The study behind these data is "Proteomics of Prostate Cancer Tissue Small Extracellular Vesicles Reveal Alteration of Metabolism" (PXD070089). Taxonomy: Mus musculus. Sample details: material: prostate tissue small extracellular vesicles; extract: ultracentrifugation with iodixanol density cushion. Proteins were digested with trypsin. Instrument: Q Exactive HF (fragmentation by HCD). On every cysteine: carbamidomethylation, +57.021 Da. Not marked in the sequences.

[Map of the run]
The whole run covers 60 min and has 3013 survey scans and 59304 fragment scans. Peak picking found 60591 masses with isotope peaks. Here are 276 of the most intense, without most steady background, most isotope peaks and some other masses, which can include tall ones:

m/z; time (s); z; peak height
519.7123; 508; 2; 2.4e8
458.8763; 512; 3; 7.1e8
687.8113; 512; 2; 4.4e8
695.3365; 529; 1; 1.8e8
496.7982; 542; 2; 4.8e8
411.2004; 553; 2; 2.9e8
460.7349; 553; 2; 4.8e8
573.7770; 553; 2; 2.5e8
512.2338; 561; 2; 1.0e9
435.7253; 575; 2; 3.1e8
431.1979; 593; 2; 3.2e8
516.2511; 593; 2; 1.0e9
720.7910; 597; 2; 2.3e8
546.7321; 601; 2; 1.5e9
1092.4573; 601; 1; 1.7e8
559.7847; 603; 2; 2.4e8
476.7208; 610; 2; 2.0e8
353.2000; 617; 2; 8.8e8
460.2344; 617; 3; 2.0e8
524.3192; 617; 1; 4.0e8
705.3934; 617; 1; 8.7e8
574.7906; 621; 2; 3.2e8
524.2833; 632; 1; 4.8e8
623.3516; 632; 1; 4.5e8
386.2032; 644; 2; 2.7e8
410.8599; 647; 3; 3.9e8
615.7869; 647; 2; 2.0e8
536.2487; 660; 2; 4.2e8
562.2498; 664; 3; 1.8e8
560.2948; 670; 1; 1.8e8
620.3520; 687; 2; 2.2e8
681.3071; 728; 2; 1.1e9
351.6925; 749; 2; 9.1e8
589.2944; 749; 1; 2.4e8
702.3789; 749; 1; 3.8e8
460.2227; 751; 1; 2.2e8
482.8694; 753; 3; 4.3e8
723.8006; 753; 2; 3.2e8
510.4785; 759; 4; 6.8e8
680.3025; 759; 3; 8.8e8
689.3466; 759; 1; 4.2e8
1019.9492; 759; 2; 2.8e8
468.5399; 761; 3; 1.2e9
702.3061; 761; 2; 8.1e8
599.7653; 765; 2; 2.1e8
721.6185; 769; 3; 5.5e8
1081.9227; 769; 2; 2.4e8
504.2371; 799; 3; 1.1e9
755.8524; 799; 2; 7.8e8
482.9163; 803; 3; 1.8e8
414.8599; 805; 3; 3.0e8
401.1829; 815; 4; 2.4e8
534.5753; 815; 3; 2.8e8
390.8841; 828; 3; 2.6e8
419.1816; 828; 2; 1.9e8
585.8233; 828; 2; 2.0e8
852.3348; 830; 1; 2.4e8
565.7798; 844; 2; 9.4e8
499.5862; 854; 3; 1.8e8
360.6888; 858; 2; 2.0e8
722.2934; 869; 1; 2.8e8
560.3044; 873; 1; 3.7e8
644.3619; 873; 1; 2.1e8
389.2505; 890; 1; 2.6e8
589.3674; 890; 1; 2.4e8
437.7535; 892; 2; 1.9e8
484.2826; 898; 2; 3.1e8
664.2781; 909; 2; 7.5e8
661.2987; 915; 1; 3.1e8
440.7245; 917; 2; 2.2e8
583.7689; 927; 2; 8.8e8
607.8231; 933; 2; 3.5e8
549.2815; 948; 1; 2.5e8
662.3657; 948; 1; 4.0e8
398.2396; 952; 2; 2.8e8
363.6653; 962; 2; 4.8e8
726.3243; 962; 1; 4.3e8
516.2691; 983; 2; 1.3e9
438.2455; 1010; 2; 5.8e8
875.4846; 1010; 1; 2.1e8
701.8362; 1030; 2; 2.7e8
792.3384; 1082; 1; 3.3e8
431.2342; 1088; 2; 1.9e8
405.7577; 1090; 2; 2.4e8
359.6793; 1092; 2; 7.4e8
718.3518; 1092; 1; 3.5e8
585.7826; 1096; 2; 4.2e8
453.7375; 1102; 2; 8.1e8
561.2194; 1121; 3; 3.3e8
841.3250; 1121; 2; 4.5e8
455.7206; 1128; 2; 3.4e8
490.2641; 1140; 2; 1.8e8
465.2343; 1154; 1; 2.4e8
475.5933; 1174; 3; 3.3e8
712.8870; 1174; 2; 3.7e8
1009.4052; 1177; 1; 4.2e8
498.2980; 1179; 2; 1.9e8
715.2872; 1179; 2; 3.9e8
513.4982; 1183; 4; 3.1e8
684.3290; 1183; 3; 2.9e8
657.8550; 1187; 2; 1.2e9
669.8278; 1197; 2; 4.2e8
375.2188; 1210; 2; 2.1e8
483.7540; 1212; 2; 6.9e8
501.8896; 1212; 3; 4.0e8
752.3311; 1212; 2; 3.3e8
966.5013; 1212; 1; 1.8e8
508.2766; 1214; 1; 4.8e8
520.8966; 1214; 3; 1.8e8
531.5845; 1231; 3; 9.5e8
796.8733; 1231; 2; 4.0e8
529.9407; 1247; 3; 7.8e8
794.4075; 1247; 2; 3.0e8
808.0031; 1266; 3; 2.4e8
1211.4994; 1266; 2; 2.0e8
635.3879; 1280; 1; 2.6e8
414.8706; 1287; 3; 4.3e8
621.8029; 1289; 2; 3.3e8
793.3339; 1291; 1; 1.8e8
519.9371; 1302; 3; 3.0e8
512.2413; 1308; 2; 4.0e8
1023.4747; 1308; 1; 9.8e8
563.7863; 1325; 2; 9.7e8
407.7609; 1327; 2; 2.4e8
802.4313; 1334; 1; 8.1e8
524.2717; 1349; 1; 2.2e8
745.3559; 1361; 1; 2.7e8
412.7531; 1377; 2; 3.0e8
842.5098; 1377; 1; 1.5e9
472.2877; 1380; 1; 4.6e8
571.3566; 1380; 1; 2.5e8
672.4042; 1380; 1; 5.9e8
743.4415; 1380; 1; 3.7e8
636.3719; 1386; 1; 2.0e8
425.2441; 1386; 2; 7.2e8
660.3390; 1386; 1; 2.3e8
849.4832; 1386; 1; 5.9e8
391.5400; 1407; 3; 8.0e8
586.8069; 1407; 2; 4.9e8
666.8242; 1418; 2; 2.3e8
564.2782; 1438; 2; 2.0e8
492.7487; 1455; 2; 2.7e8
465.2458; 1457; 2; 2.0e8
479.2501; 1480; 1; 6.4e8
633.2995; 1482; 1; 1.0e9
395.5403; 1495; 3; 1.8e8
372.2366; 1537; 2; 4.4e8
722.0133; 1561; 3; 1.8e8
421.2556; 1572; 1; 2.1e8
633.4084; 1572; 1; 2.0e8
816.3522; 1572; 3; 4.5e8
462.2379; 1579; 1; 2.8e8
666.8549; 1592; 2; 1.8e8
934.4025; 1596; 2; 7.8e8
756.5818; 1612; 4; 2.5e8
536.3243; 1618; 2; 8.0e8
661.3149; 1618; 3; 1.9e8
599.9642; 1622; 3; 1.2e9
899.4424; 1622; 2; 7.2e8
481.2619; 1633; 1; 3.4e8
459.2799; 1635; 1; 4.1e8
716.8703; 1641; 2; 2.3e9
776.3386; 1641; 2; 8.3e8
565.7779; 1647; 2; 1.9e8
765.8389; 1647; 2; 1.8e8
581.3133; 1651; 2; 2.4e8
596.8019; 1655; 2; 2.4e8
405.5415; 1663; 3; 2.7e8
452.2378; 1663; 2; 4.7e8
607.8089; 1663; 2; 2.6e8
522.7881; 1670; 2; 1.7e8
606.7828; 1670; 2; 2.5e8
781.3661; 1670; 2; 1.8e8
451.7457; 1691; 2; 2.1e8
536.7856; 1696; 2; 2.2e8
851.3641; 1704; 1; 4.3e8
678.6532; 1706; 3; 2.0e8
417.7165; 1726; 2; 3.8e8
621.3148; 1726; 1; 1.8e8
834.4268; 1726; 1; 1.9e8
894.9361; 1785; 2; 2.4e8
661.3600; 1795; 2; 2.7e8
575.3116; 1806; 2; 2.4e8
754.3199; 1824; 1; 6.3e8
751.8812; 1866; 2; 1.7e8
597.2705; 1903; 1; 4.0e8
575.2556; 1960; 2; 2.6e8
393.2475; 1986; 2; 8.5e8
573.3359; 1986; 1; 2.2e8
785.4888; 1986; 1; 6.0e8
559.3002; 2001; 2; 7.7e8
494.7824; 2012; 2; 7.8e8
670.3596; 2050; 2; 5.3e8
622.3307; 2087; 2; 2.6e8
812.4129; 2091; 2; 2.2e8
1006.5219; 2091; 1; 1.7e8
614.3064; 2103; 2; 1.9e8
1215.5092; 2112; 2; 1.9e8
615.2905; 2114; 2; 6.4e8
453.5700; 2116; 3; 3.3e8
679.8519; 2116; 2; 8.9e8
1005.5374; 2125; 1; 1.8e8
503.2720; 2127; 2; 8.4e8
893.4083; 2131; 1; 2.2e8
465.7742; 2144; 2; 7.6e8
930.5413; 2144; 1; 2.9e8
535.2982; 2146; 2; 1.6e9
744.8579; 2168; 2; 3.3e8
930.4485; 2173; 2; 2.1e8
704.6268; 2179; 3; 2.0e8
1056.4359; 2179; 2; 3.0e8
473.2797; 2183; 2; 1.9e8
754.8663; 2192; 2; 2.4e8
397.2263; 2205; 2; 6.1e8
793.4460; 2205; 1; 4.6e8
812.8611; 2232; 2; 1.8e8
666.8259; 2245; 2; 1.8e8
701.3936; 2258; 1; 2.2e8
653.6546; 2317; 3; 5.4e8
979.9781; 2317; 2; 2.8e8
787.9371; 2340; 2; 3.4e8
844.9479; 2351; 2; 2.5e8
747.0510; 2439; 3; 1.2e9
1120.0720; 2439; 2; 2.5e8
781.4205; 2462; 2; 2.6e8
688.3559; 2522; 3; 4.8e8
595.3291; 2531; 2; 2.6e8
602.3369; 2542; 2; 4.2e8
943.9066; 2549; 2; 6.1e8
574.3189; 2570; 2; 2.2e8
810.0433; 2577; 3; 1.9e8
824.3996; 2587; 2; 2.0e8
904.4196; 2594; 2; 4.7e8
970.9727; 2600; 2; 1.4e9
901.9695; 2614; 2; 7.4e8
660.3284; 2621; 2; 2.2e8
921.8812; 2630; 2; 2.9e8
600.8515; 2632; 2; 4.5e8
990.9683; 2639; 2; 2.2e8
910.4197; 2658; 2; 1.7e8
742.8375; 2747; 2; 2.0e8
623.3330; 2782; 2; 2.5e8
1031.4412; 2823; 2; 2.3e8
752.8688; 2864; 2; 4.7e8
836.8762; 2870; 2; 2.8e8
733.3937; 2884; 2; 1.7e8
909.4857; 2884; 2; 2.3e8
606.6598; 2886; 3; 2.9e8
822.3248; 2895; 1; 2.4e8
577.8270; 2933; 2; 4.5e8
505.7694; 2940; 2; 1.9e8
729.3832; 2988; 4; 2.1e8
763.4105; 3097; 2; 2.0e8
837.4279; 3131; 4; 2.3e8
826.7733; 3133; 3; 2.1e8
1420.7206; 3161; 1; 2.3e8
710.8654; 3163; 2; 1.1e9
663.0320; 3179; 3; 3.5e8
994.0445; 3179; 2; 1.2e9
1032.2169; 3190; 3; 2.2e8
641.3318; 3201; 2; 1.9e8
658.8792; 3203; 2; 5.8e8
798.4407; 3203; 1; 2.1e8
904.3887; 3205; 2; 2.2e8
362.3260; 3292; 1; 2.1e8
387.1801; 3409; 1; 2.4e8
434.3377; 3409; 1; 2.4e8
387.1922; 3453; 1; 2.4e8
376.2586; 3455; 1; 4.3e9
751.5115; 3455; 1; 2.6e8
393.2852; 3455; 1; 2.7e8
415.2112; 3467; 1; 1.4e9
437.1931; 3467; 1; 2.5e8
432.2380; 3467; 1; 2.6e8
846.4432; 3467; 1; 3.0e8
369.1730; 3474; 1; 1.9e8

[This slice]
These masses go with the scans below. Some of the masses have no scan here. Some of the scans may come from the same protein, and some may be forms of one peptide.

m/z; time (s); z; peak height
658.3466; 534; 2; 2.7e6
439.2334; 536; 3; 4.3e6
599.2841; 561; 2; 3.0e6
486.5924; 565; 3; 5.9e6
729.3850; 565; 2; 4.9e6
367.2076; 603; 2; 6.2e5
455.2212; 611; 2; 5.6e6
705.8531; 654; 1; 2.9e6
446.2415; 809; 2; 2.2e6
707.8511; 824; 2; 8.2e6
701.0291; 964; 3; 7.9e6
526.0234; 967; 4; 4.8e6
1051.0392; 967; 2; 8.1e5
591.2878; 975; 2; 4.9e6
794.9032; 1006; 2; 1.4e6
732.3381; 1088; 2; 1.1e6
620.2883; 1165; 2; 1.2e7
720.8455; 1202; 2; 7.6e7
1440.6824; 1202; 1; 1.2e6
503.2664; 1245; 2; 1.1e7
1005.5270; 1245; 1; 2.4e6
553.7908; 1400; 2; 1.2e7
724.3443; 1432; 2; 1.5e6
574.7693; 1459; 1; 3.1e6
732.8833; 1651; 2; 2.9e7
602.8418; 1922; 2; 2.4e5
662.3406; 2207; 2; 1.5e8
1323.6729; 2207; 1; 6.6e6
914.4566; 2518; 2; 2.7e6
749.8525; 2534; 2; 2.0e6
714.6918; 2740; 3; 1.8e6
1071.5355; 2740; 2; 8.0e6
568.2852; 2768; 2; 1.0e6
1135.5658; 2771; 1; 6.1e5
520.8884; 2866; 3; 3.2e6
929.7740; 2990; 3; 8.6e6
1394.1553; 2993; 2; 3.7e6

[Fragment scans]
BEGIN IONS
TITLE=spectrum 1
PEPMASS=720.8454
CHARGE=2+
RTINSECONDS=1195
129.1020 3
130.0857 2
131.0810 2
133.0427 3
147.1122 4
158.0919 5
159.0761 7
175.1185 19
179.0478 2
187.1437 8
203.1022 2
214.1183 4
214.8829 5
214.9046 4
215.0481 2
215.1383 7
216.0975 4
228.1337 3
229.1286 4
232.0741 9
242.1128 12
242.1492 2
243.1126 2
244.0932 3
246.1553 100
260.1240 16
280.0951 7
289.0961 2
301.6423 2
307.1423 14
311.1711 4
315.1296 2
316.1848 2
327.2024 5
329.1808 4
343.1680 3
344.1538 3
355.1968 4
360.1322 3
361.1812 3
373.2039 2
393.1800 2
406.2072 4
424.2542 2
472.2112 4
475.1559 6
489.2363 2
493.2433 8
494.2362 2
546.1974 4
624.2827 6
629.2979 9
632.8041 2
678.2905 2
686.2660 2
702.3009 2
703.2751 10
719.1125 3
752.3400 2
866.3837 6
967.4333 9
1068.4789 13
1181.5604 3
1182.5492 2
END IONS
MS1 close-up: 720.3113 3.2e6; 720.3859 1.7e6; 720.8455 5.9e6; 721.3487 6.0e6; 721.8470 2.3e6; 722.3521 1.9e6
Labelled peaks: {"129.1020": "y1-H2O", "130.0857": "y1-NH3", "131.0810": "a2", "133.0427": "Imm-C(cam)", "147.1122": "y1", "159.0761": "b2", "242.1128": "b3-H2O", "260.1240": "b3", "307.1423": "y2", "316.1848": "internal TLT", "344.1538": "internal TNQ", "355.1968": "b4-H2O", "373.2039": "b4", "406.2072": "y3", "493.2433": "y4", "624.2827": "y5", "632.8041": "y11-H2O(2+)", "752.3400": "y6", "866.3837": "y7", "967.4333": "y8", "1068.4789": "y9", "1181.5604": "y10"}
Shortlist:
1. TGTLTTNQMSVCK 0.99

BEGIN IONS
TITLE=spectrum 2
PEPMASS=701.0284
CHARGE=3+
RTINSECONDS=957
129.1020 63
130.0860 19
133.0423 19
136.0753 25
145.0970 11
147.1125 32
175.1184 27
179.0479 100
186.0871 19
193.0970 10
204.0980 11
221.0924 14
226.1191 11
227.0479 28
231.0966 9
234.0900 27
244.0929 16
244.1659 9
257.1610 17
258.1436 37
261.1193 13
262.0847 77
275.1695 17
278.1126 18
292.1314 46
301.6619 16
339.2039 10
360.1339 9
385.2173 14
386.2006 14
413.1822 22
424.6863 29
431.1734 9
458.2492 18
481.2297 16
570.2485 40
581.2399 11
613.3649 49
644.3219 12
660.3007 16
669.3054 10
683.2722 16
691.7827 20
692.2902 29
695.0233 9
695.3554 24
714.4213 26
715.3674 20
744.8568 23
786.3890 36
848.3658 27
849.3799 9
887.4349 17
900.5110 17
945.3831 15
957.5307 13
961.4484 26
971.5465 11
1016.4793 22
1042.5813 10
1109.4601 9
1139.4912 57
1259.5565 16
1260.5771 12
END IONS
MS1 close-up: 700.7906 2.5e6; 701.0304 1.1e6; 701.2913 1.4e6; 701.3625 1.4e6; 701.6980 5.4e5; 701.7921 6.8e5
Labelled peaks: {"129.1020": "y1-H2O", "130.0860": "y1-NH3", "147.1125": "y1", "257.1610": "y2-H2O", "258.1436": "y2-NH3", "275.1695": "y2", "339.2039": "internal PLQ", "385.2173": "b3", "386.2006": "y3-NH3", "613.3649": "y5", "644.3219": "b5", "695.0233": "prec-H2O(3+)", "695.3554": "prec-NH3(3+)", "714.4213": "y6", "744.8568": "b13(2+)", "786.3890": "b7", "887.4349": "b8", "957.5307": "y8", "1016.4793": "b9", "1259.5565": "b11"}
Shortlist:
1. IRDQMAATEQDKTPLQQK 0.99

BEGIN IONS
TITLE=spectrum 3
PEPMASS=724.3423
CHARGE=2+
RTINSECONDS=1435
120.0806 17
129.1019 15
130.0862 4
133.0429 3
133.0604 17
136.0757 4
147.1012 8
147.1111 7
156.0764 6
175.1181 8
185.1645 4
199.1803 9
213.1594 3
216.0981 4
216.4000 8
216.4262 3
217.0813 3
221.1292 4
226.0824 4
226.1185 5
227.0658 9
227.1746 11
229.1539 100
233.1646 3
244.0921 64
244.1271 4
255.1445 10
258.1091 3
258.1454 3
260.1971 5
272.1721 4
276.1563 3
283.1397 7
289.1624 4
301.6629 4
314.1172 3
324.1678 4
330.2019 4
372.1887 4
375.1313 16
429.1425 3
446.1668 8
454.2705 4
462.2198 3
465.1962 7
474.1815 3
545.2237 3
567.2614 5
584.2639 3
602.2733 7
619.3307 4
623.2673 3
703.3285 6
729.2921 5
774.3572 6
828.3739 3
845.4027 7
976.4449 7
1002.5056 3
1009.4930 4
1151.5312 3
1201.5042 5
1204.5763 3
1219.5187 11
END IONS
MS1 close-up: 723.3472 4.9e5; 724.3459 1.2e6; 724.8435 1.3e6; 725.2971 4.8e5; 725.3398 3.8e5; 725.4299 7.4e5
Labelled peaks: {"216.0981": "a2", "226.0824": "b2-H2O", "227.0658": "b2-NH3", "229.1539": "y2", "244.0921": "b2", "244.1271": "internal DK", "258.1091": "internal EQ", "330.2019": "y3", "372.1887": "internal QDK", "375.1313": "b3", "429.1425": "b4-NH3", "446.1668": "b4", "474.1815": "internal TEQD", "729.2921": "b7-H2O", "1002.5056": "y9", "1201.5042": "b11-H2O", "1204.5763": "y11", "1219.5187": "b11"}
Shortlist:
1. DQMAATEQDKTPL 0.65

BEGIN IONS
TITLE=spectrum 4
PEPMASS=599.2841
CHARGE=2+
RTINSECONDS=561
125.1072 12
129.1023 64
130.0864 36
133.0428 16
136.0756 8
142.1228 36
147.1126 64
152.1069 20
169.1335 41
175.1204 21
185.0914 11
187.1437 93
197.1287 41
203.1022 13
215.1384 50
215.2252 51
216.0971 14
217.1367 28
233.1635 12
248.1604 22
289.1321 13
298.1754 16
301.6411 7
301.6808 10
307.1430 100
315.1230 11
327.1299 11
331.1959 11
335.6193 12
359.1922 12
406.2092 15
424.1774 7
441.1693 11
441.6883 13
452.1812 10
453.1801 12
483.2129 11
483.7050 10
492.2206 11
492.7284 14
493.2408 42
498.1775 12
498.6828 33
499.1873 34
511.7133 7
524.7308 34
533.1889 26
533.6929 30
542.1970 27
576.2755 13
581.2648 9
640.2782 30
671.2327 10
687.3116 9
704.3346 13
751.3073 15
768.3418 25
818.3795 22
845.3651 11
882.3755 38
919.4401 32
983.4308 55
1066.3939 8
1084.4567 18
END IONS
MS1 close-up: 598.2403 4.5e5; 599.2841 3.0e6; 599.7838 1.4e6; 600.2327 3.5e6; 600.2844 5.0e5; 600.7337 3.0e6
Compared with scan 1, this peptide measures about 243.12 Da lighter. Shared peaks include that scan's y1, y2, y3 and y4.
Labelled peaks: {"129.1023": "y1-H2O", "130.0864": "y1-NH3", "133.0428": "Imm-C(cam)", "147.1126": "y1", "185.0914": "internal TT-H2O", "187.1437": "a2", "197.1287": "b2-H2O", "203.1022": "internal TT", "215.1384": "b2", "216.0971": "internal TN", "289.1321": "y2-H2O", "298.1754": "b3-H2O", "307.1430": "y2", "406.2092": "y3", "441.6883": "y7(2+)", "483.2129": "y8-H2O(2+)", "483.7050": "y8-NH3(2+)", "492.2206": "y8(2+)", "493.2408": "y4", "576.2755": "y5-CH4SO", "640.2782": "y5", "687.3116": "b6-H2O", "704.3346": "y6-CH4SO", "751.3073": "y6-NH3", "768.3418": "y6", "818.3795": "y7-CH4SO", "882.3755": "y7", "983.4308": "y8", "1084.4567": "y9"}
Shortlist:
1. LTTNQM(+15.99)SVCK 0.99

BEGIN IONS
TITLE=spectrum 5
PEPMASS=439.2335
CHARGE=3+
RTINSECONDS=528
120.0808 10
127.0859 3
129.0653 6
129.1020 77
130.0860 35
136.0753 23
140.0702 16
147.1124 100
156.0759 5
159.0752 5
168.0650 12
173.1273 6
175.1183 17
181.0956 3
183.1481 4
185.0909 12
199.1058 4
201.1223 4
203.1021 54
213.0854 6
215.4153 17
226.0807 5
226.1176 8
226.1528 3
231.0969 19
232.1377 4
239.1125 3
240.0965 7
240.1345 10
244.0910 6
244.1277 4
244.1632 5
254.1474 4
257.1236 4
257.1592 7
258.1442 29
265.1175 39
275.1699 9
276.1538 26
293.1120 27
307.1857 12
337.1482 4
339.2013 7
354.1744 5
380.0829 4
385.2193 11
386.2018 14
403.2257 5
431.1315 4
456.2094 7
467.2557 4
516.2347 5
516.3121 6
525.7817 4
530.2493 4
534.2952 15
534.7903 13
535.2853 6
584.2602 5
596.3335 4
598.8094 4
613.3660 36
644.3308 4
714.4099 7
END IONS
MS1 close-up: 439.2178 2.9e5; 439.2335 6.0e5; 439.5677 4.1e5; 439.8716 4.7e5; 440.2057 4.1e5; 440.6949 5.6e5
Against scan 2, this peptide measures about 785.38 Da lighter. Recurring here: scan 2's y1, y2, y5 and y6. Shifted by that mass: that scan's b9 to 231.0969 (b2 here).
Labelled peaks: {"129.1020": "y1-H2O", "130.0860": "y1-NH3", "147.1124": "y1", "181.0956": "internal TP-H2O", "199.1058": "internal TP", "203.1021": "a2", "213.0854": "b2-H2O", "231.0969": "b2", "244.0910": "internal QD", "244.1277": "internal DK", "257.1236": "internal QQ", "257.1592": "y2-H2O", "258.1442": "y2-NH3", "275.1699": "y2", "307.1857": "y5(2+)", "339.2013": "internal PLQ", "385.2193": "y3-H2O", "386.2018": "y3-NH3", "403.2257": "y3", "467.2557": "internal PLQQ", "516.3121": "y4", "534.2952": "y9-H2O(2+)", "534.7903": "y9-NH3(2+)", "584.2602": "b5-H2O", "596.3335": "y5-NH3", "598.8094": "y10-H2O(2+)", "613.3660": "y5", "714.4099": "y6"}
Shortlist:
1. TEQDKTPLQQK 0.99

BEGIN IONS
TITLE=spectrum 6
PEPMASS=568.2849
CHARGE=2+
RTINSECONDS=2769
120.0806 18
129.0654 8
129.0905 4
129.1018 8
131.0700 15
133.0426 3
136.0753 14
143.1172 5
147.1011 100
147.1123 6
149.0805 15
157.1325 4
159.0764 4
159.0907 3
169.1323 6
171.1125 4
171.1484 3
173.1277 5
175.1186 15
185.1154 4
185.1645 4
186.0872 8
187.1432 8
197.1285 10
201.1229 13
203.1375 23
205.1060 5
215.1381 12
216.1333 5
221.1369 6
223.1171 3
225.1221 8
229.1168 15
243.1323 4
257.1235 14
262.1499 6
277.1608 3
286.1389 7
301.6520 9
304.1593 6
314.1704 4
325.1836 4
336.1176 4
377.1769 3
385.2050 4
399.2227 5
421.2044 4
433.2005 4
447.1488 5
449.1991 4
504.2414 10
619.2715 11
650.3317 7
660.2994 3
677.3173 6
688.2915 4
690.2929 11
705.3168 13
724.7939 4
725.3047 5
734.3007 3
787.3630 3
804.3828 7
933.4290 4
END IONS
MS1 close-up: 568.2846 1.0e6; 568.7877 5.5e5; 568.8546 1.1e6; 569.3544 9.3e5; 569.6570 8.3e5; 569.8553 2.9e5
Labelled peaks: {"129.0654": "b2", "136.0753": "Imm-Y", "203.1375": "y2", "257.1235": "b3", "314.1704": "y3-H2O", "688.2915": "b7-NH3", "705.3168": "b7", "787.3630": "b8-NH3", "804.3828": "b8", "933.4290": "b9"}
Shortlist:
1. AGQYDGLVELA 0.99

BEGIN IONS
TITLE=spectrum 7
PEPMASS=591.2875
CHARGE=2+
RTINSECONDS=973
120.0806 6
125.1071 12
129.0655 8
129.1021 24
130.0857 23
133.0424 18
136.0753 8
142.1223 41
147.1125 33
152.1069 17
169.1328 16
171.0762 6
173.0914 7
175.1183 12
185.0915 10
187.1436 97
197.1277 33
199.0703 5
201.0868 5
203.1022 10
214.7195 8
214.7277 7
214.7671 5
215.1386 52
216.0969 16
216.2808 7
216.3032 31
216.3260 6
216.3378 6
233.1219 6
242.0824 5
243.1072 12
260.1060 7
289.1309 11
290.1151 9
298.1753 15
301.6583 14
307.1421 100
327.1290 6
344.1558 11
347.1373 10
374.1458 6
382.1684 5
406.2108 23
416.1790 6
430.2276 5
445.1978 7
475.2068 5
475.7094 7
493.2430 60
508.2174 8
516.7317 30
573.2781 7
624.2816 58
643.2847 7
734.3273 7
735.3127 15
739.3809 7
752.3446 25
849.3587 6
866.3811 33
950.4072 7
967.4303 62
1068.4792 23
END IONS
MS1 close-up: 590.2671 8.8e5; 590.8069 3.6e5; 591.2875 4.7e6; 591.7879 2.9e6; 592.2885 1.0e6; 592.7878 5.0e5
Relative to scan 4, this peptide measures about 15.99 Da lighter. The peaks in common include that scan's b2, y1, y2, y3 and y4. Moved by the same mass: that scan's y5 to 624.2816, y6 to 752.3446, y7 to 866.3811, y8 to 967.4303, y9 to 1068.4792.
Labelled peaks: {"129.1021": "y1-H2O", "130.0857": "y1-NH3", "133.0424": "Imm-C(cam)", "147.1125": "y1", "185.0915": "internal TT-H2O", "187.1436": "a2", "197.1277": "b2-H2O", "203.1022": "internal TT", "215.1386": "b2", "216.0969": "internal TN", "243.1072": "internal NQ", "260.1060": "internal QM", "289.1309": "y2-H2O", "290.1151": "y2-NH3", "298.1753": "b3-H2O", "307.1421": "y2", "344.1558": "internal TNQ", "347.1373": "internal QMS", "374.1458": "internal NQM", "406.2108": "y3", "430.2276": "b4", "475.7094": "y8-NH3(2+)", "493.2430": "y4", "624.2816": "y5", "734.3273": "y6-H2O", "735.3127": "y6-NH3", "752.3446": "y6", "849.3587": "y7-NH3", "866.3811": "y7", "950.4072": "y8-NH3", "967.4303": "y8", "1068.4792": "y9"}
Shortlist:
1. LTTNQMSVCK 0.99

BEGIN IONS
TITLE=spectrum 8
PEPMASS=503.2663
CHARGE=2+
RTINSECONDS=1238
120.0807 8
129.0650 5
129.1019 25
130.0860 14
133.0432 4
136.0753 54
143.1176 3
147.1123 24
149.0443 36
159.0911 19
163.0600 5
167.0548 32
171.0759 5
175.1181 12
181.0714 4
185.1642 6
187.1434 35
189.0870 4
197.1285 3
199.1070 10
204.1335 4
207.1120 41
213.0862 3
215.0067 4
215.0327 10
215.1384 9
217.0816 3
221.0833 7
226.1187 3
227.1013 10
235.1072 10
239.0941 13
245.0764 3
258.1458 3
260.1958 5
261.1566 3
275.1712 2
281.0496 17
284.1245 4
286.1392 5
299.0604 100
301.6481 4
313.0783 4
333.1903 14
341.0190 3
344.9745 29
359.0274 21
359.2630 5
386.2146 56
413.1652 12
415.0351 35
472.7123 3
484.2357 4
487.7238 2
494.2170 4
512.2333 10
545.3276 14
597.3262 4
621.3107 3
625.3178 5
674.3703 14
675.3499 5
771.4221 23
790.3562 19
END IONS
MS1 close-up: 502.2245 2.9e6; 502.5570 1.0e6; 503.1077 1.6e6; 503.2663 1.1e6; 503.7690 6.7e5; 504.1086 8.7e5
Labelled peaks: {"129.1019": "y1-H2O", "130.0860": "y1-NH3", "136.0753": "Imm-Y", "147.1123": "y1", "207.1120": "a2", "235.1072": "b2", "260.1958": "y2", "284.1245": "internal PEG", "286.1392": "internal GEV", "359.2630": "y3", "386.2146": "y7(2+)", "413.1652": "internal PEGE", "512.2333": "internal PEGEV", "545.3276": "y5", "625.3178": "internal PEGEVL", "674.3703": "y6", "771.4221": "y7"}
Shortlist:
1. YAPEGEVLK 0.99

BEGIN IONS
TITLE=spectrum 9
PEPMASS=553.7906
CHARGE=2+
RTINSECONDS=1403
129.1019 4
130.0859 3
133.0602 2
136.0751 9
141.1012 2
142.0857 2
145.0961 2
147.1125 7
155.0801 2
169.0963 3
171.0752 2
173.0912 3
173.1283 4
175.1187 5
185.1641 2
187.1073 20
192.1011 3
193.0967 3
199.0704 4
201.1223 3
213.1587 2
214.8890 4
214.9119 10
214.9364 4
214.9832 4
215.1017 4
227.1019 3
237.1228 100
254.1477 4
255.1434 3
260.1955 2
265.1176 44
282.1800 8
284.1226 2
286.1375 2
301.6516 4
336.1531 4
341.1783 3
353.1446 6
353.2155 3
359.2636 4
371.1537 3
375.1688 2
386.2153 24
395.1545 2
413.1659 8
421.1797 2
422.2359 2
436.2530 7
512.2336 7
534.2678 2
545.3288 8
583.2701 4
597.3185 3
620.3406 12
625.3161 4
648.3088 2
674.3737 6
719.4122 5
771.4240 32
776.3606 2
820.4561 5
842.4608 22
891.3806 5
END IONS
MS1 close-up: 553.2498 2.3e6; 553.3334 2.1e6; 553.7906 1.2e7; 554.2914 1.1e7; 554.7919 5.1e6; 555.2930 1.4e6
Against scan 8, the neutral mass is about 101.05 Da heavier. Recurring here: that scan's y1, y2, y3, y5, y6, y7 and y7(2+). Shifted by that mass: that scan's b2 to 336.1531 (b3 here).
Labelled peaks: {"129.1019": "y1-H2O", "130.0859": "y1-NH3", "136.0751": "Imm-Y", "141.1012": "internal AP-CO", "147.1125": "y1", "169.0963": "internal AP", "185.1641": "internal VL-CO", "213.1587": "internal VL", "227.1019": "internal PE", "237.1228": "a2", "260.1955": "y2", "265.1176": "b2", "284.1226": "internal PEG", "286.1375": "internal GEV", "336.1531": "b3", "359.2636": "y3", "386.2153": "y7(2+)", "413.1659": "internal PEGE", "512.2336": "internal PEGEV", "545.3288": "y5", "625.3161": "internal PEGEVL", "674.3737": "y6", "771.4240": "y7", "842.4608": "y8"}
Shortlist:
1. TYAPEGEVLK 0.99

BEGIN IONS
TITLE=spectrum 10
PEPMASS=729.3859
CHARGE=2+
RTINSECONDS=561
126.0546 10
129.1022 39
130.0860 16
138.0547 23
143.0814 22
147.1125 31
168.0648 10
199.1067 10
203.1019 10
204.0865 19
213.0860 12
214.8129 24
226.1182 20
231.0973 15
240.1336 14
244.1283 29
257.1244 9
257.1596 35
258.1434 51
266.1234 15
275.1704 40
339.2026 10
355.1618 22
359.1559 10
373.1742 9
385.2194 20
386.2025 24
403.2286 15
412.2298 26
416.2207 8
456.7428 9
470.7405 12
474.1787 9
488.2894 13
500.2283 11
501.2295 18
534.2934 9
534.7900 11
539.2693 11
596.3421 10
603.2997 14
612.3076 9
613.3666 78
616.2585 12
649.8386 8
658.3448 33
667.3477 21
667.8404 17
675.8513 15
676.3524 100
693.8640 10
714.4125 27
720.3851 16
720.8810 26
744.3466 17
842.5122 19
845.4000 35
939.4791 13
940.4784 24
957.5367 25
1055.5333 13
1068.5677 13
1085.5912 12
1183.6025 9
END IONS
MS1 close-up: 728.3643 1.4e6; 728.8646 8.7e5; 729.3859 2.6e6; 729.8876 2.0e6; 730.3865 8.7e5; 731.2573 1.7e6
Against scan 5, this peptide measures about 142.08 Da heavier. Shared peaks include that scan's y1, y2, y3, y5 and y6. Shifted by that mass: that scan's b2 to 373.1742 (b4 here).
Labelled peaks: {"129.1022": "y1-H2O", "130.0860": "y1-NH3", "143.0814": "b2", "147.1125": "y1", "199.1067": "internal TP", "203.1019": "internal TE-CO", "213.0860": "internal TE-H2O", "226.1182": "b3-H2O", "231.0973": "internal TE", "244.1283": "b3", "257.1244": "internal QQ", "257.1596": "y2-H2O", "258.1434": "y2-NH3", "275.1704": "y2", "339.2026": "internal PLQ", "355.1618": "b4-H2O", "359.1559": "internal TEQ", "373.1742": "b4", "385.2194": "y3-H2O", "386.2025": "y3-NH3", "403.2286": "y3", "474.1787": "internal TEQD", "501.2295": "b5", "534.2934": "y9-H2O(2+)", "534.7900": "y9-NH3(2+)", "596.3421": "y5-NH3", "613.3666": "y5", "616.2585": "b6", "649.8386": "y11-NH3(2+)", "658.3448": "y11(2+)", "693.8640": "y12(2+)", "714.4125": "y6", "720.3851": "prec-H2O(2+)", "720.8810": "prec-H2O(2+) 13C", "744.3466": "b7", "842.5122": "y7", "845.4000": "b8", "957.5367": "y8", "1055.5333": "b10", "1068.5677": "y9-NH3", "1085.5912": "y9", "1183.6025": "b11"}
Shortlist:
1. AATEQDKTPLQQK 0.99

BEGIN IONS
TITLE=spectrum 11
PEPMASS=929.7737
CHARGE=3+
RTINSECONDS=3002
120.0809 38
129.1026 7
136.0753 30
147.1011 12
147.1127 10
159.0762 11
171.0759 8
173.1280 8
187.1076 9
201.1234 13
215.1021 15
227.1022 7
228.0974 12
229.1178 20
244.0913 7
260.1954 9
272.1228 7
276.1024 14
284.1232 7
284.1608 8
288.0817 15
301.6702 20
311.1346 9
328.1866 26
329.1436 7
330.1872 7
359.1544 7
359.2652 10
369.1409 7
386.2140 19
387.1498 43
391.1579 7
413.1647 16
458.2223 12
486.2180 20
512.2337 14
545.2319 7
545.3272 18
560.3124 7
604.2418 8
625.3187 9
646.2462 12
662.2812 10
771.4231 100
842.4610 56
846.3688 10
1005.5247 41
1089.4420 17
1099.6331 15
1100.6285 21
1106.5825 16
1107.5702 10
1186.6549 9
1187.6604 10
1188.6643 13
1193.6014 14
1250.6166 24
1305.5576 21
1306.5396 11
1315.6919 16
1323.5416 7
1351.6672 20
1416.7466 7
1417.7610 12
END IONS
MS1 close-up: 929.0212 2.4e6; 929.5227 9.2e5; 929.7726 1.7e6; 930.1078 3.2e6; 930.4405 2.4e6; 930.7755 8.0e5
Against scan 9, this peptide measures about 1680.73 Da heavier. The peaks in common include that scan's y1, y2, y3, y5, y7, y7(2+) and y8.
Labelled peaks: {"120.0809": "Imm-F", "129.1026": "y1-H2O", "136.0753": "Imm-Y", "147.1127": "y1", "159.0762": "internal TG", "173.1280": "internal SL-CO", "187.1076": "a2", "201.1234": "internal SL", "215.1021": "b2", "227.1022": "internal PE", "229.1178": "internal EV", "244.0913": "internal NE", "260.1954": "y2", "272.1228": "b3", "284.1232": "internal PEG", "288.0817": "internal DGD", "359.1544": "a4", "359.2652": "y3", "369.1409": "b4-H2O", "386.2140": "y7(2+)", "387.1498": "b4", "391.1579": "internal NEF", "413.1647": "internal PEGE", "458.2223": "a5", "486.2180": "b5", "512.2337": "internal PEGEV", "545.3272": "y5", "625.3187": "internal PEGEVL", "646.2462": "b6", "771.4231": "y7", "842.4610": "y8", "846.3688": "b8", "1005.5247": "y9", "1089.4420": "b10", "1106.5825": "y10", "1193.6014": "y11", "1250.6166": "y12", "1306.5396": "b12-NH3", "1323.5416": "b12", "1351.6672": "y13"}
Shortlist:
1. VDGDVCSLNEFSITGSTYAPEGEVLK 0.99

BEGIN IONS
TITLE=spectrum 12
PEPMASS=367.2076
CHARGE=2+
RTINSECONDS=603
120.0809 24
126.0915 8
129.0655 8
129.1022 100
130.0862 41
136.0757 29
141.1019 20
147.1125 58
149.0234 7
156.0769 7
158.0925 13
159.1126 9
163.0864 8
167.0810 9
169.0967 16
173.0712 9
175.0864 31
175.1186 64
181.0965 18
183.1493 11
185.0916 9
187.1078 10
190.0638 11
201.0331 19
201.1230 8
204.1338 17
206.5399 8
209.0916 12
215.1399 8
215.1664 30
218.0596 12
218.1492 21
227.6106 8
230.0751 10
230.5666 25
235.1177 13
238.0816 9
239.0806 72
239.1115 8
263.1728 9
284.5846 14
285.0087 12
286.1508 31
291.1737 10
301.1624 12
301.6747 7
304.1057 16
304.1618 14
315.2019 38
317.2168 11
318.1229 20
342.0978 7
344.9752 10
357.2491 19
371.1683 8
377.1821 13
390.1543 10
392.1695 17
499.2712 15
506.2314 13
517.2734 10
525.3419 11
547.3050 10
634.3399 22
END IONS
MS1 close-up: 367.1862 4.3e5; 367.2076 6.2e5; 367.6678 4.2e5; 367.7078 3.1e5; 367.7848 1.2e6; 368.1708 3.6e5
Labelled peaks: {"129.1022": "y1-H2O", "130.0862": "y1-NH3", "147.1125": "y1", "159.1126": "a2", "169.0967": "b2-H2O", "187.1078": "b2", "204.1338": "y2", "317.2168": "y3", "547.3050": "y5", "634.3399": "y6"}
Shortlist:
1. VSTEIGK 0.98

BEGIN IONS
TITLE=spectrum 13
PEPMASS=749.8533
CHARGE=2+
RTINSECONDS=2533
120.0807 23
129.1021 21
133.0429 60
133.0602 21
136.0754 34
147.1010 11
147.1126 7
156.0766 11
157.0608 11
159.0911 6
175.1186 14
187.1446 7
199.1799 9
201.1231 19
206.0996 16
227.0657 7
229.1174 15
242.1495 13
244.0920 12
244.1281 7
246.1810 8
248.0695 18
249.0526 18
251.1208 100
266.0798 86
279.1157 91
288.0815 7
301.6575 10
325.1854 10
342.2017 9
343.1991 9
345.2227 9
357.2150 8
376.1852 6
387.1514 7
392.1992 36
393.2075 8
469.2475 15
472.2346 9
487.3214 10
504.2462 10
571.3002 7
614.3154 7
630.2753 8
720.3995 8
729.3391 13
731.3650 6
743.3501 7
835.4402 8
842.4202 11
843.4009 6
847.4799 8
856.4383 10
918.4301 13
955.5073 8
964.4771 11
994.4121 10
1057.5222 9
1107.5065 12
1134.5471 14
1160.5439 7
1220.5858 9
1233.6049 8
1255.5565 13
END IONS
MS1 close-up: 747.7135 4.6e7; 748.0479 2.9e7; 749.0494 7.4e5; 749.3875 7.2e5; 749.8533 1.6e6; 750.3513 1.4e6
Labelled peaks: {"120.0807": "Imm-F", "133.0429": "Imm-C(cam)", "201.1231": "internal ID-CO", "229.1174": "internal ID", "244.1281": "internal DK", "248.0695": "y2-H2O", "251.1208": "a2", "266.0798": "y2", "279.1157": "b2", "288.0815": "internal DGD", "342.2017": "internal IID", "343.1991": "internal DKV", "357.2150": "internal IDK", "387.1514": "internal VDGD", "392.1992": "b3", "847.4799": "b7", "994.4121": "y9", "1134.5471": "b10", "1220.5858": "y11", "1233.6049": "b11"}
Shortlist:
1. MFIIDKVDGDVCS 0.99

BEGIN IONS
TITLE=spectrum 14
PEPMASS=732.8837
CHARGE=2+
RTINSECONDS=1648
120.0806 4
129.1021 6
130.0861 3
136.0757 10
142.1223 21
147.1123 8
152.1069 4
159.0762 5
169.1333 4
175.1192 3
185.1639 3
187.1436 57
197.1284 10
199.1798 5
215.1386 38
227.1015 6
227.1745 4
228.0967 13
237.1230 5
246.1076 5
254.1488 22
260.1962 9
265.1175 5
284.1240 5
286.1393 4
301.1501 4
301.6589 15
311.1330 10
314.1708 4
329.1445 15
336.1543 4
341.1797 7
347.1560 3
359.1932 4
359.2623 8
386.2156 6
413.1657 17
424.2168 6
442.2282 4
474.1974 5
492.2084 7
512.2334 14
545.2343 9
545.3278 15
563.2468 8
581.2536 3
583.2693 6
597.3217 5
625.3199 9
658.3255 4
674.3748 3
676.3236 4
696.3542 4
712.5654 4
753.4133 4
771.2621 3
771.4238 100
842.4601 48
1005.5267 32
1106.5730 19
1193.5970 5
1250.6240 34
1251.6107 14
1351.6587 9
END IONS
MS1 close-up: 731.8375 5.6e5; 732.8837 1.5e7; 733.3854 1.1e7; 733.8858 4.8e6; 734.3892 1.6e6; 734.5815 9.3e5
Relative to scan 9, this peptide measures about 358.19 Da heavier. The peaks in common include that scan's y1, y2, y3, y5, y6, y7, y7(2+) and y8.
Labelled peaks: {"129.1021": "y1-H2O", "130.0861": "y1-NH3", "136.0757": "Imm-Y", "147.1123": "y1", "159.0762": "internal TG", "187.1436": "a2", "197.1284": "b2-H2O", "215.1386": "b2", "227.1015": "internal PE", "228.0967": "internal TGS-H2O", "237.1230": "internal TY-CO", "246.1076": "internal TGS", "254.1488": "b3-H2O", "260.1962": "y2", "265.1175": "internal TY", "284.1240": "internal PEG", "286.1393": "internal GEV", "336.1543": "internal TYA", "341.1797": "b4-H2O", "347.1560": "internal TGST", "359.1932": "b4", "359.2623": "y3", "386.2156": "y7(2+)", "413.1657": "internal PEGE", "442.2282": "b5-H2O", "512.2334": "internal PEGEV", "545.3278": "y5", "625.3199": "internal PEGEVL", "674.3748": "y6", "676.3236": "b7-H2O", "753.4133": "y7-H2O", "771.4238": "y7", "842.4601": "y8", "1005.5267": "y9", "1106.5730": "y10", "1193.5970": "y11", "1250.6240": "y12", "1351.6587": "y13"}
Shortlist:
1. ITGSTYAPEGEVLK 0.99

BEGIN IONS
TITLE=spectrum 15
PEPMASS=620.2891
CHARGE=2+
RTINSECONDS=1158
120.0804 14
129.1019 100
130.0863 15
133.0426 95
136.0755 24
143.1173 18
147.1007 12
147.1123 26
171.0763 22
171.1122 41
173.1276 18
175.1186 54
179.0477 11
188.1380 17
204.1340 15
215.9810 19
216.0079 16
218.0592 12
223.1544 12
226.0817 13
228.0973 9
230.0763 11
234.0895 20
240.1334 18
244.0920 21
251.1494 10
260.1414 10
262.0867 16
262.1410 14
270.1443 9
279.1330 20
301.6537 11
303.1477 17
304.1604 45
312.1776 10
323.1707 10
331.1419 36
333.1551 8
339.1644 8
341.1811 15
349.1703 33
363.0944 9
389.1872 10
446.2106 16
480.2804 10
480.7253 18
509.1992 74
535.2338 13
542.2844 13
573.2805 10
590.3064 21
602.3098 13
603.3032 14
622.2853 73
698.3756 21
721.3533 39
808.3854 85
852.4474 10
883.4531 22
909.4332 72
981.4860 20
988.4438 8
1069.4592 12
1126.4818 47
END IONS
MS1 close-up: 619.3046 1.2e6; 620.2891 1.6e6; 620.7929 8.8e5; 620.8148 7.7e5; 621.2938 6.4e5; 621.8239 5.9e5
Labelled peaks: {"129.1019": "y1-H2O", "130.0863": "y1-NH3", "133.0426": "Imm-C(cam)", "143.1173": "a2", "147.1123": "y1", "171.1122": "b2", "218.0592": "internal GC", "234.0895": "internal CT-CO", "262.0867": "internal CT", "262.1410": "y2", "303.1477": "a3", "331.1419": "b3", "349.1703": "y3", "363.0944": "internal CSD", "446.2106": "y8-H2O(2+)", "509.1992": "y4", "535.2338": "y9(2+)", "622.2853": "y5", "721.3533": "y6", "808.3854": "y7", "909.4332": "y8", "1069.4592": "y9", "1126.4818": "y10"}
Shortlist:
1. LGCTSVICSDK 0.99

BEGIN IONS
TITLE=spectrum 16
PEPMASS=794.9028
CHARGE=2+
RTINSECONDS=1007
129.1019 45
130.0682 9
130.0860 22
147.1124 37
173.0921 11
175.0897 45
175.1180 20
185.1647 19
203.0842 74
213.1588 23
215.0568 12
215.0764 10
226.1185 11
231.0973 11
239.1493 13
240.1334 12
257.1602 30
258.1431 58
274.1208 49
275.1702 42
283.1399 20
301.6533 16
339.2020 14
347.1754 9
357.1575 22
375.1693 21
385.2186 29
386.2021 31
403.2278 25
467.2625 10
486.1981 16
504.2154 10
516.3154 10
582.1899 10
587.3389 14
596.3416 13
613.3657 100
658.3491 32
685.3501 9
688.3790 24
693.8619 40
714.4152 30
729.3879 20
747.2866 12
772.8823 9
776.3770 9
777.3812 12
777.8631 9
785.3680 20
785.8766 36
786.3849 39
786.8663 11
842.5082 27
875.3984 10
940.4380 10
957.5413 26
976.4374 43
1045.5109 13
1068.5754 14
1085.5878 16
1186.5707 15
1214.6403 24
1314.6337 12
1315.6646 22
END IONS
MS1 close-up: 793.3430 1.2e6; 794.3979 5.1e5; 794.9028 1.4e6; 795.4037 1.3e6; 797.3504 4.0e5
Compared with scan 10, the neutral mass is about 131.03 Da heavier. Shared peaks include scan 10's y3, y5, y6, y7, y8, y9, y11(2+) and y12(2+). Shifted by that mass: scan 10's b2 to 274.1208 (b3 here), b3 to 375.1693 (b4 here), b4 to 504.2154 (b5 here), b6 to 747.2866 (b7 here), b7 to 875.3984 (b8 here).
Labelled peaks: {"129.1019": "y1-H2O", "130.0860": "y1-NH3", "147.1124": "y1", "173.0921": "internal AT", "175.0897": "a2", "203.0842": "b2", "231.0973": "internal TE", "257.1602": "y2-H2O", "258.1431": "y2-NH3", "274.1208": "b3", "275.1702": "y2", "339.2020": "internal PLQ", "347.1754": "a4", "357.1575": "b4-H2O", "375.1693": "b4", "385.2186": "y3-H2O", "386.2021": "y3-NH3", "403.2278": "y3", "467.2625": "internal PLQQ", "486.1981": "b5-H2O", "504.2154": "b5", "516.3154": "y4", "596.3416": "y5-NH3", "613.3657": "y5", "658.3491": "y11(2+)", "685.3501": "y12-NH3(2+)", "693.8619": "y12(2+)", "714.4152": "y6", "729.3879": "y13(2+)", "747.2866": "b7", "786.3849": "prec-NH3(2+)", "842.5082": "y7", "875.3984": "b8", "957.5413": "y8", "976.4374": "b9", "1068.5754": "y9-NH3", "1085.5878": "y9", "1186.5707": "b11", "1214.6403": "y10", "1314.6337": "b12", "1315.6646": "y11"}
Shortlist:
1. MAATEQDKTPLQQK 0.99

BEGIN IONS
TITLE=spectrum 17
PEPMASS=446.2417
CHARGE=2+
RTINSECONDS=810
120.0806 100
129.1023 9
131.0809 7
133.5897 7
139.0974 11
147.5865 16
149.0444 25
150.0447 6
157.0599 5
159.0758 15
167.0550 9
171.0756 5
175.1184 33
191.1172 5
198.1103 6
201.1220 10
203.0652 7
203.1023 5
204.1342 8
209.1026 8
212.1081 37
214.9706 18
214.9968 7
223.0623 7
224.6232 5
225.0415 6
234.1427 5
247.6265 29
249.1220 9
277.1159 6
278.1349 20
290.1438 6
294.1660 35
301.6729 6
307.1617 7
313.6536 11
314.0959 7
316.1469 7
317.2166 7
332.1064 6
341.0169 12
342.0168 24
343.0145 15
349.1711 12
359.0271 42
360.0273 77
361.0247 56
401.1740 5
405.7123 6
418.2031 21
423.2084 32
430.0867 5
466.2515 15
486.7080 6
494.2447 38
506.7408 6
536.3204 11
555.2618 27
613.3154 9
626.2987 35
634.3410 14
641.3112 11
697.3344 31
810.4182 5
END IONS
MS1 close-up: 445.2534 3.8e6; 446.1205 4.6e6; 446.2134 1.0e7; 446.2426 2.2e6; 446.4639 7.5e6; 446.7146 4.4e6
Relative to scan 12, the neutral mass is about 158.07 Da heavier. Shared peaks include scan 12's y2, y3 and y6.
Labelled peaks: {"129.1023": "y1-H2O", "131.0809": "a2", "159.0758": "b2", "204.1342": "y2", "317.2166": "y3", "634.3410": "y6"}
Shortlist:
1. TGVSTEIGK 0.55

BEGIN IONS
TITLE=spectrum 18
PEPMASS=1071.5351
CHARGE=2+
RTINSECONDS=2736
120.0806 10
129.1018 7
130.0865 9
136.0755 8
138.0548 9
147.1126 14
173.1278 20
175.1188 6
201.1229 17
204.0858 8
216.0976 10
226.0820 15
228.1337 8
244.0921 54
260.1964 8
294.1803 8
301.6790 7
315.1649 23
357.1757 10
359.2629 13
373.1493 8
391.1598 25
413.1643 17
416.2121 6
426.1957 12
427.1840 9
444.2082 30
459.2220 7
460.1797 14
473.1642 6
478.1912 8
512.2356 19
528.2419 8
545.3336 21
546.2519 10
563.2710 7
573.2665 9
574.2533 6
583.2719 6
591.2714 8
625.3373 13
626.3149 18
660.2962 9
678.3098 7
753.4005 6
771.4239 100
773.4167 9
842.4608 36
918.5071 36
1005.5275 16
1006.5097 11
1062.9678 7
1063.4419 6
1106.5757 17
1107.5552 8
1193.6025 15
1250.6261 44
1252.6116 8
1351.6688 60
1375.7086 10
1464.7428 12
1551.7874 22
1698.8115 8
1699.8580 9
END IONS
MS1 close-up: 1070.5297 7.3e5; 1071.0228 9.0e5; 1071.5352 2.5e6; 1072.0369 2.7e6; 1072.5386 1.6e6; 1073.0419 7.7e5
Compared with scan 11, this peptide measures about 645.24 Da lighter. Recurring here: scan 11's y5, y7, y8, y9, y10, y11, y12 and y13. Moved by the same mass: that scan's b8 to 201.1229 (b2 here), b10 to 444.2082 (b4 here), b12 to 678.3098 (b6 here).
Labelled peaks: {"120.0806": "Imm-F", "129.1018": "y1-H2O", "130.0865": "y1-NH3", "136.0755": "Imm-Y", "147.1126": "y1", "173.1278": "a2", "201.1229": "b2", "216.0976": "internal NE-CO", "226.0820": "internal NE-H2O", "228.1337": "internal LN", "244.0921": "internal NE", "260.1964": "y2", "315.1649": "b3", "357.1757": "internal LNE", "359.2629": "y3", "373.1493": "internal NEF-H2O", "391.1598": "internal NEF", "413.1643": "internal PEGE", "416.2121": "a4", "426.1957": "b4-H2O", "427.1840": "b4-NH3", "444.2082": "b4", "478.1912": "internal NEFS", "512.2356": "internal PEGEV", "545.3336": "y5", "573.2665": "b5-H2O", "574.2533": "b5-NH3", "591.2714": "b5", "660.2962": "b6-H2O", "678.3098": "b6", "771.4239": "y7", "842.4608": "y8", "1005.5275": "y9", "1106.5757": "y10", "1193.6025": "y11", "1250.6261": "y12", "1351.6688": "y13", "1464.7428": "y14", "1551.7874": "y15"}
Shortlist:
1. SLNEFSITGSTYAPEGEVLK 0.99

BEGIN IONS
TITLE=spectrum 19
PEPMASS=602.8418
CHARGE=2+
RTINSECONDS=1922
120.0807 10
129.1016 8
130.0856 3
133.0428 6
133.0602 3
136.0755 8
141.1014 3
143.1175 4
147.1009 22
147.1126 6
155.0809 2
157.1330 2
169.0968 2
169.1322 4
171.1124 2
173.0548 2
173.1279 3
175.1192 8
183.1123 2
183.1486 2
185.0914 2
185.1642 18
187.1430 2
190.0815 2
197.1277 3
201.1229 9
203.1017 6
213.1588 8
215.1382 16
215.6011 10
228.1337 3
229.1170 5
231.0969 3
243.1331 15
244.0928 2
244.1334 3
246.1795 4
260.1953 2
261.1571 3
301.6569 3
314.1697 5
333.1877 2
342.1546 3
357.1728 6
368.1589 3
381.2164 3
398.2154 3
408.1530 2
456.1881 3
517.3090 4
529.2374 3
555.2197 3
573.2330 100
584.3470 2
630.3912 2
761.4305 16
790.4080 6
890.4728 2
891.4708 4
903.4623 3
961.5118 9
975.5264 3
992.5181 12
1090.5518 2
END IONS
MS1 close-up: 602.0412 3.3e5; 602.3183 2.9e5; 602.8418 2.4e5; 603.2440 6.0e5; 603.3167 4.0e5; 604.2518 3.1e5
Labelled peaks: {"133.0428": "Imm-C(cam)", "175.1192": "y1", "185.1642": "a2", "213.1588": "b2", "333.1877": "y3", "517.3090": "y5", "630.3912": "y6", "891.4708": "y8", "992.5181": "y9"}
Shortlist:
1. VITTCLALGTR 0.80

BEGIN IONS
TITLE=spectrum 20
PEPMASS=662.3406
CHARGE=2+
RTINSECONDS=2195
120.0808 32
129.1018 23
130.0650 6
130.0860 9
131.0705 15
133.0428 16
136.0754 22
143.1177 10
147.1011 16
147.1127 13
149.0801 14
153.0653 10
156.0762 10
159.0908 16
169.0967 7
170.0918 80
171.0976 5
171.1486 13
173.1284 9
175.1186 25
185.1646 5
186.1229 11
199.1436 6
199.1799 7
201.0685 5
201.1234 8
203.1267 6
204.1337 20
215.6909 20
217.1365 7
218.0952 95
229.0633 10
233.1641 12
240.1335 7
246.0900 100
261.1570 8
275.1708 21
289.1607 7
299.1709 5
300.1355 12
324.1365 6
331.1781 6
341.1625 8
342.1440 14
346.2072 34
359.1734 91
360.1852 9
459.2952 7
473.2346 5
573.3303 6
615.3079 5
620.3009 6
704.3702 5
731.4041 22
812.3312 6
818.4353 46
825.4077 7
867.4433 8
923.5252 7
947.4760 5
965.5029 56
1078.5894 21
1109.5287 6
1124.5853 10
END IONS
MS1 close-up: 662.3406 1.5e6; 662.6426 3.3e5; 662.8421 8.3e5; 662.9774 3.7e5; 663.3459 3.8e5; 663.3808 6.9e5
Labelled peaks: {"120.0808": "Imm-F", "129.1018": "y1-H2O", "130.0860": "y1-NH3", "147.1127": "y1", "186.1229": "y2-H2O", "204.1337": "y2", "218.0952": "a2", "229.0633": "b2-NH3", "233.1641": "internal LF-CO", "246.0900": "b2", "261.1570": "internal LF", "275.1708": "y3", "299.1709": "internal NIA", "331.1781": "a3", "341.1625": "b3-H2O", "342.1440": "b3-NH3", "346.2072": "y4", "359.1734": "b3", "459.2952": "y5", "573.3303": "y6", "731.4041": "y8", "818.4353": "y9", "965.5029": "y10", "1078.5894": "y11"}
Shortlist:
1. NMLFSGTNIAAGK 0.99

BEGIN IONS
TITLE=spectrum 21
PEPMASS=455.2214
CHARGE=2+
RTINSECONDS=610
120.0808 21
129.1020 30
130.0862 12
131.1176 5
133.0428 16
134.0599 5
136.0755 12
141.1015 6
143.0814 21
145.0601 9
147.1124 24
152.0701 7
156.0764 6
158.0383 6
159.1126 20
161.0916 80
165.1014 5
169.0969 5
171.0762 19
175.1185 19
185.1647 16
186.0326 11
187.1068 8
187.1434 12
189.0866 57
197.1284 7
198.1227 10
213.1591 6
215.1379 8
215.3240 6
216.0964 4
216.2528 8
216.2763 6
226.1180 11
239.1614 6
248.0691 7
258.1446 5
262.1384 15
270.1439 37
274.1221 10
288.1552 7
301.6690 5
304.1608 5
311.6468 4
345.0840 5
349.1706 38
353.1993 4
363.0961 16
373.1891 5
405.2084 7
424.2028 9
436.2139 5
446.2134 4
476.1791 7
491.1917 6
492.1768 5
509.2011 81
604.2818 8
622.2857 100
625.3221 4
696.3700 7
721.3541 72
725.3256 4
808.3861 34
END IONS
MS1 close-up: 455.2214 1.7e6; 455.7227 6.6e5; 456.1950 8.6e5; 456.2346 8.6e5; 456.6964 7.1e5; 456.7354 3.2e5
Against scan 15, the neutral mass is about 330.14 Da lighter. Recurring here: that scan's y1, y2, y3, y4, y5, y6 and y7.
Labelled peaks: {"129.1020": "y1-H2O", "130.0862": "y1-NH3", "133.0428": "Imm-C(cam)", "147.1124": "y1", "159.1126": "internal SV-CO", "161.0916": "a2", "169.0969": "internal SV-H2O", "171.0762": "b2-H2O", "185.1647": "internal VI-CO", "187.1068": "internal SV", "189.0866": "b2", "213.1591": "internal VI", "248.0691": "internal CS", "262.1384": "y2", "270.1439": "b3-H2O", "274.1221": "internal IC", "288.1552": "b3", "311.6468": "y5(2+)", "345.0840": "internal CSD-H2O", "349.1706": "y3", "363.0961": "internal CSD", "373.1891": "internal VIC", "446.2134": "prec-H2O(2+)", "476.1791": "internal ICSD", "491.1917": "y4-H2O", "492.1768": "y4-NH3", "509.2011": "y4", "622.2857": "y5", "721.3541": "y6", "808.3861": "y7"}
Shortlist:
1. TSVICSDK 0.99

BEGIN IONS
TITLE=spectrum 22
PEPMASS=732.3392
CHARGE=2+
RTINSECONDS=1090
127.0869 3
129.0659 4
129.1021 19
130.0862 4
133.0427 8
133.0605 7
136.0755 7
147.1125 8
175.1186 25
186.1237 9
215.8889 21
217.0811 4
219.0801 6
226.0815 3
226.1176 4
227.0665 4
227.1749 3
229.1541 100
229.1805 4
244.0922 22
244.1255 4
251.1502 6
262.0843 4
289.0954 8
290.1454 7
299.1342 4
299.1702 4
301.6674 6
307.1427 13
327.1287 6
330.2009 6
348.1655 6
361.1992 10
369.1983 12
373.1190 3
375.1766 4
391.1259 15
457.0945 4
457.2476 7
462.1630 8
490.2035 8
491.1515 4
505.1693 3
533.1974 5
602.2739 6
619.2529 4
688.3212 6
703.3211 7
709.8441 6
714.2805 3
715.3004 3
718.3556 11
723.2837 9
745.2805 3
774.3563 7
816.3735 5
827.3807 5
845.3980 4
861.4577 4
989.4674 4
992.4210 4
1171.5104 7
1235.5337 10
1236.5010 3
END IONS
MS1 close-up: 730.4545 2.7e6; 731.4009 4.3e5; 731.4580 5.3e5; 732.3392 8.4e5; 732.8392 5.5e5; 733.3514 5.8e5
Labelled peaks: {"226.0815": "b2-H2O", "227.0665": "b2-NH3", "229.1541": "y2", "244.0922": "b2", "327.1287": "b3-CH4SO", "330.2009": "y3", "373.1190": "b3-H2O", "391.1259": "b3", "462.1630": "b4", "533.1974": "b5", "602.2739": "y11-NH3(2+)", "745.2805": "b7-H2O", "1171.5104": "b11-CH4SO"}
Shortlist:
1. DQM(+15.99)AATEQDKTPL 0.99

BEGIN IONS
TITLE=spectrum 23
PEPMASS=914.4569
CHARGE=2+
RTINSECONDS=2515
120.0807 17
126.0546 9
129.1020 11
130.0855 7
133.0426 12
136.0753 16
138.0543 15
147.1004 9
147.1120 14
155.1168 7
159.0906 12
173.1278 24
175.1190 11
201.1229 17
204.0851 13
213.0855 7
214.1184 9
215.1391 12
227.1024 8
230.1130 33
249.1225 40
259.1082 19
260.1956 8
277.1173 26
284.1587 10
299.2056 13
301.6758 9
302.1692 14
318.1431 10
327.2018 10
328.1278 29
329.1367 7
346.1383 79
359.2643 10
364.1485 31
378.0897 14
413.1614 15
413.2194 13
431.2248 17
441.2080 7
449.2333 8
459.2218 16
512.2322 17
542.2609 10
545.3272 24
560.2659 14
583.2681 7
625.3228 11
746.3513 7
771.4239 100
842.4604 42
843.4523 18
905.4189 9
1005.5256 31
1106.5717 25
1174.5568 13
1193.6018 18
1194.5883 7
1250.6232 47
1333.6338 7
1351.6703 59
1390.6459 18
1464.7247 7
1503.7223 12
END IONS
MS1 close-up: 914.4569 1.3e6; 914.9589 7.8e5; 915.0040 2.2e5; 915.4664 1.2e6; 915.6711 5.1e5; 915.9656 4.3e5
Against scan 18, the neutral mass is about 314.16 Da lighter. The peaks in common include that scan's y5, y7, y8, y9, y10, y11, y12 and y13. Moved by the same mass: that scan's b5 to 277.1173 (b2 here), b6 to 364.1485 (b3 here).
Labelled peaks: {"120.0807": "Imm-F", "129.1020": "y1-H2O", "130.0855": "y1-NH3", "136.0753": "Imm-Y", "147.1120": "y1", "173.1278": "internal SI-CO", "201.1229": "internal SI", "215.1391": "internal IT", "227.1024": "internal PE", "249.1225": "a2", "259.1082": "b2-H2O", "260.1956": "y2", "277.1173": "b2", "284.1587": "internal SIT-H2O", "302.1692": "internal SIT", "346.1383": "b3-H2O", "359.2643": "y3", "364.1485": "b3", "413.2194": "y8-NH3(2+)", "459.2218": "b4-H2O", "512.2322": "internal PEGEV", "545.3272": "y5", "560.2659": "b5-H2O", "771.4239": "y7", "842.4604": "y8", "1005.5256": "y9", "1106.5717": "y10", "1193.6018": "y11", "1250.6232": "y12", "1351.6703": "y13"}
Shortlist:
1. EFSITGSTYAPEGEVLK 0.99

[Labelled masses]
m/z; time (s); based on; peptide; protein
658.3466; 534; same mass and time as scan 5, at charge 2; TEQDKTPLQQK; Atp2a1
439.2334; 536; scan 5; TEQDKTPLQQK; Atp2a1
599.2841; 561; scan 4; LTTNQM(+15.99)SVCK; Atp2a1
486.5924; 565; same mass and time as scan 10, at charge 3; AATEQDKTPLQQK; Atp2a1
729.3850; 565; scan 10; AATEQDKTPLQQK; Atp2a1
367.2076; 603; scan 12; VSTEIGK; Atp2a1
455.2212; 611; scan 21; TSVICSDK; Atp2a1 (or a close relative)
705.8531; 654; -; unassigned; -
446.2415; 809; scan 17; TGVSTEIGK (uncertain); Atp2a1, if the peptide is right
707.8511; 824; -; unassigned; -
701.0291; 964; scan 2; IRDQMAATEQDKTPLQQK; Atp2a1
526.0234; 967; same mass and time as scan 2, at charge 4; IRDQMAATEQDKTPLQQK; Atp2a1
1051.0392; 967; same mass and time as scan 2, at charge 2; IRDQMAATEQDKTPLQQK; Atp2a1
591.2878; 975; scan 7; LTTNQMSVCK; Atp2a1
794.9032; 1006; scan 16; MAATEQDKTPLQQK; Atp2a1
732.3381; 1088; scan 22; DQM(+15.99)AATEQDKTPL; Atp2a1
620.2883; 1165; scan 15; LGCTSVICSDK; Atp2a1 (or a close relative)
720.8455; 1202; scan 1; TGTLTTNQMSVCK; Atp2a1
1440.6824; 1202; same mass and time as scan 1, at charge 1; TGTLTTNQMSVCK; Atp2a1
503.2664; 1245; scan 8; YAPEGEVLK; Atp2a1
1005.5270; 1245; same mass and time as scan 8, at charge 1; YAPEGEVLK; Atp2a1
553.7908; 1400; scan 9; TYAPEGEVLK; Atp2a1
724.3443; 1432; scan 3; DQMAATEQDKTPL (uncertain); Atp2a1, if the peptide is right
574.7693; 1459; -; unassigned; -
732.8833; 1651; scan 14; ITGSTYAPEGEVLK; Atp2a1
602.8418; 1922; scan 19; VITTCLALGTR (uncertain); Atp2a1 (or a close relative), if the peptide is right
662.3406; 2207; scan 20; NMLFSGTNIAAGK; Atp2a1 (or a close relative)
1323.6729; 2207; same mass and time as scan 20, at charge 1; NMLFSGTNIAAGK; Atp2a1 (or a close relative)
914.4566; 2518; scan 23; EFSITGSTYAPEGEVLK; Atp2a1
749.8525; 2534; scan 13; MFIIDKVDGDVCS; Atp2a1
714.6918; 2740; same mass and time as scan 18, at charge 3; SLNEFSITGSTYAPEGEVLK; Atp2a1
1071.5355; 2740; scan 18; SLNEFSITGSTYAPEGEVLK; Atp2a1
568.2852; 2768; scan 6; AGQYDGLVELA; Atp2a1
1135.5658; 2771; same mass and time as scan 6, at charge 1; AGQYDGLVELA; Atp2a1
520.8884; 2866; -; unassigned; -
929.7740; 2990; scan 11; VDGDVCSLNEFSITGSTYAPEGEVLK; Atp2a1
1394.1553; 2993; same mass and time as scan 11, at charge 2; VDGDVCSLNEFSITGSTYAPEGEVLK; Atp2a1

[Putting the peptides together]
- Scans 1, 2, 4, 5, 6, 7, 8, 9, 10, 11, 12, 13, 14, 15, 16, 18, 20, 21, 22 and 23: 19 peptides of Sarcoplasmic/endoplasmic reticulum calcium ATPase 1 (Atp2a1, Q8R429). These scans cover residues 206-218, 228-252, 342-397 and 404-414 of its 994 residues. 3 of the peptides could also come from a close relative. Scans 3, 17 and 19 may belong here too.